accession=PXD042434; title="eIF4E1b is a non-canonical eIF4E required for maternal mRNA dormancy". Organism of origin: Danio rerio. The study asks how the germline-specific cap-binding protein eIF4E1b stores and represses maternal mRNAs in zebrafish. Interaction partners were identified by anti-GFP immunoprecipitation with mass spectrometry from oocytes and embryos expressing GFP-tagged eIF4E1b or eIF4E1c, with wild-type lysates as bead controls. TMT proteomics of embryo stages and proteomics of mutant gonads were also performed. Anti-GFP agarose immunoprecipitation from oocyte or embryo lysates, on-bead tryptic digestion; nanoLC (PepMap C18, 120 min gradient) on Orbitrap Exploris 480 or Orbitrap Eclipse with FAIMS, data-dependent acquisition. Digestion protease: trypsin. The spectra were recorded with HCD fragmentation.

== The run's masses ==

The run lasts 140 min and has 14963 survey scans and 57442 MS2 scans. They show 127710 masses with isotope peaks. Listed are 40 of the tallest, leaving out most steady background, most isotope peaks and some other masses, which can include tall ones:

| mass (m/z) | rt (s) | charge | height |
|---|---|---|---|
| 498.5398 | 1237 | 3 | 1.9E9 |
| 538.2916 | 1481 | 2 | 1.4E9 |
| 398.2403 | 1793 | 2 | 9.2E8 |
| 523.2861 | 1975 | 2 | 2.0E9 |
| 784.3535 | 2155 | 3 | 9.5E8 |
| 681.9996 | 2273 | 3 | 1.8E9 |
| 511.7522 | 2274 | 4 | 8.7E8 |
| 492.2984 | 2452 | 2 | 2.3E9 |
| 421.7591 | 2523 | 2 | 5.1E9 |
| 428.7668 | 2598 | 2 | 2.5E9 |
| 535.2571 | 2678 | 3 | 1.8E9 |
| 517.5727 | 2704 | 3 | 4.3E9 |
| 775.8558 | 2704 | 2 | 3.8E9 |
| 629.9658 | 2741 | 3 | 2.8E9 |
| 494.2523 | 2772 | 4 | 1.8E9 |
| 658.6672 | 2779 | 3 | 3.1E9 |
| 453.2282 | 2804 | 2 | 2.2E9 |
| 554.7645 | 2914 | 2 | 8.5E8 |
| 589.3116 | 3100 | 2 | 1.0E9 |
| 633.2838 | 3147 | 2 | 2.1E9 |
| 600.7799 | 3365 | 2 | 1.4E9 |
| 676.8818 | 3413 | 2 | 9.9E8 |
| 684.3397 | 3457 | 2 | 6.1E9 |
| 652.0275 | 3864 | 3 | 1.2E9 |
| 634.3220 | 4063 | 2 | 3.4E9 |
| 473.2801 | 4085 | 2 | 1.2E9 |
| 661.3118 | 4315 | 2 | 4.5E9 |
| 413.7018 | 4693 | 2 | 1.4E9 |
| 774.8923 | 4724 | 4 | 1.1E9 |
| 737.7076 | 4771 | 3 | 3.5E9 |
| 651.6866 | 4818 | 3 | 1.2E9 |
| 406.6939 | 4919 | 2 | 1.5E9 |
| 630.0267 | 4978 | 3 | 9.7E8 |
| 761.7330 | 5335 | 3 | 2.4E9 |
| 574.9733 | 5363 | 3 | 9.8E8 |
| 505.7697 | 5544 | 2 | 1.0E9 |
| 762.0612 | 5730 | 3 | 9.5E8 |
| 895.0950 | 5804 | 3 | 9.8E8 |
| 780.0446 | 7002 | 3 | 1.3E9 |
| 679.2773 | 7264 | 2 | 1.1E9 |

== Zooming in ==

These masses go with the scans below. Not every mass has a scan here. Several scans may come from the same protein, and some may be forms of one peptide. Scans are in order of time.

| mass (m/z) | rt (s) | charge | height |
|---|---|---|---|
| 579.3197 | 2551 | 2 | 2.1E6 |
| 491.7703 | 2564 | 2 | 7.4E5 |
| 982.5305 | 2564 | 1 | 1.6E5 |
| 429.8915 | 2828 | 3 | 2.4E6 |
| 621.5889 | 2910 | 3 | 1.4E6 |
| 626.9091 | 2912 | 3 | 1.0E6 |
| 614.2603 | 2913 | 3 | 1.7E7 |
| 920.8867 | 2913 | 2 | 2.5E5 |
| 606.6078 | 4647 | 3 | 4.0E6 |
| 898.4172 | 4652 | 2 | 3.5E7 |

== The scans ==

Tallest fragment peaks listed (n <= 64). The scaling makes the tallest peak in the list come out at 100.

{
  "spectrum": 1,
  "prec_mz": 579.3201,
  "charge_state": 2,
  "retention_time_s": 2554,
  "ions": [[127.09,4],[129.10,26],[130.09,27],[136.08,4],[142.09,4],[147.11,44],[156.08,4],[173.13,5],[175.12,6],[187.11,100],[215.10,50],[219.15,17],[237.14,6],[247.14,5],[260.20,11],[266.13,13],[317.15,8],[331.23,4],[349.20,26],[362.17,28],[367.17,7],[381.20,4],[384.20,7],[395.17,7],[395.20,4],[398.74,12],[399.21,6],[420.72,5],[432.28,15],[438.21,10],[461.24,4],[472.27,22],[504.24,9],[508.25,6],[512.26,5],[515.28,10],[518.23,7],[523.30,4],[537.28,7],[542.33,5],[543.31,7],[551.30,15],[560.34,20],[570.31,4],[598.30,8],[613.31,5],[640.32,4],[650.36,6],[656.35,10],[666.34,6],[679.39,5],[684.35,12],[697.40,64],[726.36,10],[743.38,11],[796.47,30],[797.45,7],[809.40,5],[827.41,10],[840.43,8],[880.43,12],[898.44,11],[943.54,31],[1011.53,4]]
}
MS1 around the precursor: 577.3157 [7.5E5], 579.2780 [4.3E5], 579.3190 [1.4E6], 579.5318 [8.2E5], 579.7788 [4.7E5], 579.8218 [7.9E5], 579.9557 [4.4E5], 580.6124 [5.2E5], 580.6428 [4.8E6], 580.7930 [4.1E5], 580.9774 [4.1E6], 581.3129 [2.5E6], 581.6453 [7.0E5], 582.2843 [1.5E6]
Candidate: DVFVHQTAIK
ID confidence: very high, 99%
Protein: Y-box-binding protein 1 (ybx1, B5DE31)
Annotated peaks:
129.10	y1-18
130.09	y1-17
147.11	y1
187.11	a2
215.10	b2
219.15	internal VF-28
237.14	internal VH
247.14	internal VF
260.20	y2
266.13	internal HQ
331.23	y3
349.20	y6^2+
362.17	b3
367.17	internal HQT
384.20	internal FVH
398.74	y7^2+
432.28	y4
438.21	internal HQTA
461.24	b4
472.27	y8^2+
542.33	y5-18
543.31	y5-17
560.34	y5
570.31	a5
598.30	b5
679.39	y6-18
697.40	y6
726.36	b6
796.47	y7
809.40	b7-18
827.41	b7
880.43	b8-18
898.44	b8
943.54	y8
1011.53	b9

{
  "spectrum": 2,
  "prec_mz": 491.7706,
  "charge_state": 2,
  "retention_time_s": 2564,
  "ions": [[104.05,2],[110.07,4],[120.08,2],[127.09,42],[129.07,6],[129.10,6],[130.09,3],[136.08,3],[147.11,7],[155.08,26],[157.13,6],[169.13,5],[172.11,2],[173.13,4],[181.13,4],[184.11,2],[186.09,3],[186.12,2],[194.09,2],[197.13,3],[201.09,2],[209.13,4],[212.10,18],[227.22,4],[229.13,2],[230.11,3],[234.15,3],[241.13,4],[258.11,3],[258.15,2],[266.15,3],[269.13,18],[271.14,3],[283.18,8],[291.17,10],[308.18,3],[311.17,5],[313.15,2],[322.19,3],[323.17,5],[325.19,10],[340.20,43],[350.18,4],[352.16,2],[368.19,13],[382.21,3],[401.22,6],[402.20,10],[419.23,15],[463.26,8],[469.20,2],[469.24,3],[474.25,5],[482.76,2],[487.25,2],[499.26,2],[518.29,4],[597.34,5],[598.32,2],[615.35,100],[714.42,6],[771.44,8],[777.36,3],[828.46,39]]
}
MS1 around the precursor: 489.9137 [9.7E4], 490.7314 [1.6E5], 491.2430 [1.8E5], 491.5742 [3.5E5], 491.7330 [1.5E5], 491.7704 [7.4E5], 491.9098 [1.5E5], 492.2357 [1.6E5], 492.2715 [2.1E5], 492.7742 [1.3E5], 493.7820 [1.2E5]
Candidate: GPGGVPVQGSK
ID confidence: very high, 99%
Protein: Y-box-binding protein 1 (ybx1, B5DE31)
Annotated peaks:
127.09	a2
129.10	y1-18
130.09	y1-17
147.11	y1
155.08	b2
169.13	internal VP-28
184.11	a3
186.09	internal QG
194.09	b3-18
197.13	internal VP
212.10	b3
234.15	y2
241.13	a4
269.13	b4
291.17	y3
308.18	y6^2+
311.17	internal PGGV
325.19	internal PVQ
340.20	a5
350.18	b5-18
368.19	b5
382.21	internal PVQG
401.22	y4-18
402.20	y4-17
419.23	y4
463.26	y10^2+
469.24	internal PVQGS
482.76	prec-18^2+
518.29	y5
597.34	y6-18
598.32	y6-17
615.35	y6
714.42	y7
771.44	y8
828.46	y9

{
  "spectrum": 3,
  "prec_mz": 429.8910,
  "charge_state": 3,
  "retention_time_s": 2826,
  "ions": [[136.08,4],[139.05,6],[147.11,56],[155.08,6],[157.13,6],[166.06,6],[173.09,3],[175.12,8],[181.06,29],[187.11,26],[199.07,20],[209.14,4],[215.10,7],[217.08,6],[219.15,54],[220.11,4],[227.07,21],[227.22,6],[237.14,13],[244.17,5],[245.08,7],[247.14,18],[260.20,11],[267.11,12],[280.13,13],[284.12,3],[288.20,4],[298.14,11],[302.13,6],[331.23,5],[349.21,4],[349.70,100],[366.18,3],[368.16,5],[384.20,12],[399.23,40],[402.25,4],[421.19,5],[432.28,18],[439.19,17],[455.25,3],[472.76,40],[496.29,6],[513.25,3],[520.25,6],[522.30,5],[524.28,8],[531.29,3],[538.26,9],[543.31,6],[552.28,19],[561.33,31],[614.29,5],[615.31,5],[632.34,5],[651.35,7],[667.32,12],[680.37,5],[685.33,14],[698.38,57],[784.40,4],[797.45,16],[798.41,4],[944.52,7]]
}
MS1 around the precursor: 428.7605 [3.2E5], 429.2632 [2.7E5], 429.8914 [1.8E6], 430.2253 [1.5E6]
Compared with scan 1, this peptide measures about 130.03 Da heavier. Recurring here: that scan's y1, y2, y3 and y4.
Candidate: EDVFVHQ(deam)TAIK
ID confidence: very high, 99%
Protein: Y-box-binding protein 1 (ybx1, B5DE31)
Annotated peaks:
147.11	y1
155.08	internal TA-18
173.09	internal TA
187.11	internal DV-28
209.14	internal VH-28
215.10	internal DV
217.08	a2
219.15	internal VF-28
227.07	b2-18
237.14	internal VH
245.08	b2
247.14	internal VF
260.20	y2
267.11	internal HQ(deam)
284.12	internal Q(deam)TA-18
302.13	internal Q(deam)TA
331.23	y3
349.70	y6^2+
366.18	internal VHQ(deam)
368.16	internal HQ(deam)T
384.20	internal FVH
399.23	y7^2+
432.28	y4
439.19	internal HQ(deam)TA
472.76	y8^2+
513.25	internal FVHQ(deam)
522.30	y9^2+
543.31	y5-18
561.33	y5
680.37	y6-18
698.38	y6
797.45	y7
944.52	y8

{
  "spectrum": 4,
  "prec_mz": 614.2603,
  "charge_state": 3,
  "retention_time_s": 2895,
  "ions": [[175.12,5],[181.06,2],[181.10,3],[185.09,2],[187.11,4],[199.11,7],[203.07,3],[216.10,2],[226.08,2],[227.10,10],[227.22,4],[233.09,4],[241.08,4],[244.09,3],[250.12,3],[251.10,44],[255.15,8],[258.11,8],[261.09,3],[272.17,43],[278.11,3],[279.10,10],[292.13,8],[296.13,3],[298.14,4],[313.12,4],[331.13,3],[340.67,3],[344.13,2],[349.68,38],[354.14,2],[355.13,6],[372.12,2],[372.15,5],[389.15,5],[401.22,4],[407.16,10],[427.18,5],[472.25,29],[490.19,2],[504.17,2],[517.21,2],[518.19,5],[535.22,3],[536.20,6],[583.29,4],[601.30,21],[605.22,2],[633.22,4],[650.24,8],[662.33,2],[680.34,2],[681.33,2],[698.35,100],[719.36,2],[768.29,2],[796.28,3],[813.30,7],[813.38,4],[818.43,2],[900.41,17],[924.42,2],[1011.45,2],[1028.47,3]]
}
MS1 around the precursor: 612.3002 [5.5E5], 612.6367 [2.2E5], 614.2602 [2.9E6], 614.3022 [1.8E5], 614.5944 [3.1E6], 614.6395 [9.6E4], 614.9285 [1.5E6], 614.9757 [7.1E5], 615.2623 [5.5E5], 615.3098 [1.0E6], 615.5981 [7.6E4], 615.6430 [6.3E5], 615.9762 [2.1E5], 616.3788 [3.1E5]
Candidate: DYQENYQSDPEAEPR
ID confidence: very high, 99%
Protein: Y-box-binding protein 1 (ybx1, B5DE31)
Annotated peaks:
175.12	y1
199.11	internal PE-28
203.07	internal SD
216.10	internal QS
226.08	internal EN-18
227.10	internal PE
244.09	internal EN
250.12	internal NY-28
251.10	a2
255.15	y2-17
258.11	internal QE
261.09	b2-18
272.17	y2
278.11	internal NY
279.10	b2
292.13	internal YQ
298.14	internal PEA
313.12	internal QSD-18
331.13	internal QSD
340.67	y6-18^2+
349.68	y6^2+
354.14	internal QEN-18
372.15	internal QEN
389.15	b3-18
401.22	y3
407.16	b3
427.18	internal PEAE
472.25	y4
518.19	b4-18
535.22	internal YQEN
536.20	b4
583.29	y5-18
601.30	y5
633.22	b5-17
650.24	b5
680.34	y6-18
681.33	y6-17
698.35	y6
796.28	b6-17
813.30	b6
813.38	y7
900.41	y8
1028.47	y9

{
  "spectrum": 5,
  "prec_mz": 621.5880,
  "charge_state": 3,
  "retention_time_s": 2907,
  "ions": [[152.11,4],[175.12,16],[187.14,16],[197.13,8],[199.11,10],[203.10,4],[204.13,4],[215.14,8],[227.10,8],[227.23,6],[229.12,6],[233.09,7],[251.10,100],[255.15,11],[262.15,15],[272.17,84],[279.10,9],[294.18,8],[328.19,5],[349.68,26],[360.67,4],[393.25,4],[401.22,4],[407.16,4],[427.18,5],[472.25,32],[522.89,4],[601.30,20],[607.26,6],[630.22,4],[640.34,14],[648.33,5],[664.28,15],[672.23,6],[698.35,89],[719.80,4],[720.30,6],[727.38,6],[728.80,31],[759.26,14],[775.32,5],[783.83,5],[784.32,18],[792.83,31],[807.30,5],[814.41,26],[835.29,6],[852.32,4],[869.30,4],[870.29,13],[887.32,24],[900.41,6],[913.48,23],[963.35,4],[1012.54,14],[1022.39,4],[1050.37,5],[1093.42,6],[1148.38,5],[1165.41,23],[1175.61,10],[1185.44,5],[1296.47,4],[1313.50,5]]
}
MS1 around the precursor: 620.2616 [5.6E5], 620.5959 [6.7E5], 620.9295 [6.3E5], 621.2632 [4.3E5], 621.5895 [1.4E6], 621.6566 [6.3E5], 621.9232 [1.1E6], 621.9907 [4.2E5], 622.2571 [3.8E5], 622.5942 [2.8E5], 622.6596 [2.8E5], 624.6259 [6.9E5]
Candidate: not identified

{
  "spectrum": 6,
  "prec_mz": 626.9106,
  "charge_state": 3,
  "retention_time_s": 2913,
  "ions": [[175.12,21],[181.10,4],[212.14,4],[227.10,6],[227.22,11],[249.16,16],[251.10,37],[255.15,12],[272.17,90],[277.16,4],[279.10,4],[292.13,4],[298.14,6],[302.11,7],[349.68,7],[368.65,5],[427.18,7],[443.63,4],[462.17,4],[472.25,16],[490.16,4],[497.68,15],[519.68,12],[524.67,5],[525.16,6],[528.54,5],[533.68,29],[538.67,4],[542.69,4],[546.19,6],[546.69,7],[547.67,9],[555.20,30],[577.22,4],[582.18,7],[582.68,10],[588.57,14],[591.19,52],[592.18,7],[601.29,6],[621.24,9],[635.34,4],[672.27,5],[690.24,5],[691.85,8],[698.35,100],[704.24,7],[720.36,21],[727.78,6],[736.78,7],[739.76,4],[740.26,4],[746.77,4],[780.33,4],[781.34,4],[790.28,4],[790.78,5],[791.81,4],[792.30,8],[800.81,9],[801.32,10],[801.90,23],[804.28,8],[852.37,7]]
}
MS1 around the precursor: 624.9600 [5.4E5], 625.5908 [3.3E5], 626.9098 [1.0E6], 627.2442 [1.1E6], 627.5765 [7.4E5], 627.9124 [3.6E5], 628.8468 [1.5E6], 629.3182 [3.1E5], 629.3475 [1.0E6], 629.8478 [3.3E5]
Relative to scan 4, the neutral mass is about 37.95 Da heavier. The peaks in common include that scan's b2, y1, y2, y4, y5, y6 and y6^2+.
Candidate: DYQENYQSDPEAEPR, carrying a calcium ion in place of two protons (+37.947 Da) at an undetermined site
ID confidence: high, 90%
Protein: Y-box-binding protein 1 (ybx1, B5DE31)
Annotated peaks:
175.12	y1
227.10	internal PE
251.10	a2
255.15	y2-17
272.17	y2
279.10	b2
292.13	internal YQ
298.14	internal PEA
349.68	y6^2+
427.18	internal PEAE
472.25	y4
588.57	y14^3+
601.29	y5
621.24	prec-17^3+
698.35	y6
727.78	y12-18^2+
736.78	y12^2+
791.81	y13-18^2+
792.30	y13-17^2+
800.81	y13^2+
801.32	y13^2+ isotope

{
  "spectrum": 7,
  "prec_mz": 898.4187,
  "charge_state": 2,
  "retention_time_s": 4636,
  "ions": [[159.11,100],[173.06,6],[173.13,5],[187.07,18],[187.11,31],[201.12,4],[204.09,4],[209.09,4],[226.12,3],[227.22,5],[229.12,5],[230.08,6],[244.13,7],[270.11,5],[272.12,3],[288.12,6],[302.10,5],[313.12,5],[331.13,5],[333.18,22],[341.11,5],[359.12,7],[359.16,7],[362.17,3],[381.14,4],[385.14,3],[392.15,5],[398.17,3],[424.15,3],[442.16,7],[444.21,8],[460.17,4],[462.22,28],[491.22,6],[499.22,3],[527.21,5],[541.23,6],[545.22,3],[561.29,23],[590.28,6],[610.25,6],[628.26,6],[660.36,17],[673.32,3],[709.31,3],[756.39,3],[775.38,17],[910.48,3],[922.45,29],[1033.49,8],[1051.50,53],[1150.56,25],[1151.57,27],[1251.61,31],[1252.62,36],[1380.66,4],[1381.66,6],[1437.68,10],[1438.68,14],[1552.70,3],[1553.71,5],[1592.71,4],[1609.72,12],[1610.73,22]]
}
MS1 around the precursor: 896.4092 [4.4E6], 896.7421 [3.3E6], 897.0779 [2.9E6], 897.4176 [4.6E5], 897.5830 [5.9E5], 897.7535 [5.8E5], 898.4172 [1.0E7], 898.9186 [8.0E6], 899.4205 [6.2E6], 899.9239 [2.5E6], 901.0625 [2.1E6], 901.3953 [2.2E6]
Candidate: SVGDGETVEFDVVEGEK
ID confidence: very high, 99%
Protein: Y-box-binding protein 1 (ybx1, B5DE31)
Annotated peaks:
159.11	a2
173.06	internal GD
173.13	internal TV-28
187.07	internal GE
187.11	b2
201.12	internal TV
226.12	b3-18
229.12	internal VE
230.08	internal GDG
244.13	b3
270.11	internal GET-18
272.12	internal VGD
288.12	internal GET
302.10	internal DGE
333.18	y3
359.12	internal GDGE
359.16	b4
362.17	internal FDV
392.15	internal EFD
398.17	b5-18
444.21	y4-18
462.22	y4
491.22	internal VEFD
527.21	b6-18
545.22	b6
561.29	y5
628.26	b7-18
660.36	y6
775.38	y7
922.45	y8
1033.49	y9-18
1051.50	y9
1150.56	y10
1151.57	y10 isotope
1251.61	y11
1252.62	y11 isotope
1380.66	y12
1381.66	y12 isotope
1437.68	y13
1438.68	y13 isotope
1552.70	y14
1553.71	y14 isotope
1592.71	y15-17
1609.72	y15
1610.73	y15 isotope

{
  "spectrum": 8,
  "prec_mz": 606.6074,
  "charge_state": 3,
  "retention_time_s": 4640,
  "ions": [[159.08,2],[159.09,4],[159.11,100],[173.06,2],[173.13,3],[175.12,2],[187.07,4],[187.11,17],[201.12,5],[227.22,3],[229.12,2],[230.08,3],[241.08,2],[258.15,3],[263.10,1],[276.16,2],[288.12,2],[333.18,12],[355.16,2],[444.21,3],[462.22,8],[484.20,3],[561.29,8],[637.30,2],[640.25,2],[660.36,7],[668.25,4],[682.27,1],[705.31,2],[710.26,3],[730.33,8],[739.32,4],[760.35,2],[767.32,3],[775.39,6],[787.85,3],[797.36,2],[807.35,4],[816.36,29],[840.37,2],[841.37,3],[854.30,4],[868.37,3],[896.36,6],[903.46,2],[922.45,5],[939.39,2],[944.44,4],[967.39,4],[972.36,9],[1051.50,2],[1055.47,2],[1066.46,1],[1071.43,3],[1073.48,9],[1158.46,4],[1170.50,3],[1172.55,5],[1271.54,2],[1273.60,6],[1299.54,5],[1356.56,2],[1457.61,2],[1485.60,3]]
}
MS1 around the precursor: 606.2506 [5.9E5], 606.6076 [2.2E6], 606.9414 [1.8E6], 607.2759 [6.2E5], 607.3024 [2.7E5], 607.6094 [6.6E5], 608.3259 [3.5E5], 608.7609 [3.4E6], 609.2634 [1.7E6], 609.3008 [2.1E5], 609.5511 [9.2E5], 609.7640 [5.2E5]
Compared with scan 7, this peptide measures about 21.98 Da heavier. Shared peaks include scan 7's b2, y3, y4, y5, y6, y7 and y8. Shifted by that mass: that scan's y9 to 1073.48, y10 to 1172.55, y11 to 1273.60.
Candidate: SVGDGETVEFDVVEGEK, carrying a sodium ion in place of a proton (+21.982 Da) at an undetermined site
ID confidence: high, 90%
Protein: Y-box-binding protein 1 (ybx1, B5DE31)
Annotated peaks:
159.08	internal GE-28
159.11	a2
173.06	internal GD
173.13	internal TV-28
187.07	internal GE
187.11	b2
201.12	internal TV
229.12	internal VE
230.08	internal GDG
258.15	y2-18
263.10	internal FD
276.16	y2
288.12	internal GET
333.18	y3
444.21	y4-18
462.22	y4
561.29	y5
637.30	y11^2+
660.36	y6
730.33	y13^2+
775.39	y7
787.85	y14^2+
807.35	y15-18^2+
816.36	y15^2+
868.37	a9
896.36	b9
922.45	y8
1055.47	y9-18
1073.48	y9
1158.46	b11
1172.55	y10
1273.60	y11

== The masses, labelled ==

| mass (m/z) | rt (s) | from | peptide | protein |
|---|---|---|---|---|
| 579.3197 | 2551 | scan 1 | DVFVHQTAIK | ybx1 |
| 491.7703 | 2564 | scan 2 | GPGGVPVQGSK | ybx1 |
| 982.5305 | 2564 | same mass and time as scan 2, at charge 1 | GPGGVPVQGSK | ybx1 |
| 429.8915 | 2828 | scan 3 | EDVFVHQ(deam)TAIK | ybx1 |
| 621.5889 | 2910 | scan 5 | unknown | - |
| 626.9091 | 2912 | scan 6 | DYQENYQSDPEAEPR with a calcium ion in place of two protons (+37.947 Da); the site is not settled | ybx1 |
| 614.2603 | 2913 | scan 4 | DYQENYQSDPEAEPR | ybx1 |
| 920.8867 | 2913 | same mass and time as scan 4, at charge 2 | DYQENYQSDPEAEPR | ybx1 |
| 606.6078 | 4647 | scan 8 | SVGDGETVEFDVVEGEK and a sodium ion in place of a proton (+21.982 Da), position not fixed by the fragments | ybx1 |
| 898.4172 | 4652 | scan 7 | SVGDGETVEFDVVEGEK | ybx1 |

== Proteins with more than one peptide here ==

- Scans 1, 2, 3, 4, 6, 7 and 8: 5 peptides of Y-box-binding protein 1 (ybx1, B5DE31). These scans cover residues 62-72, 82-98, 107-117 and 137-151 of its 310 residues.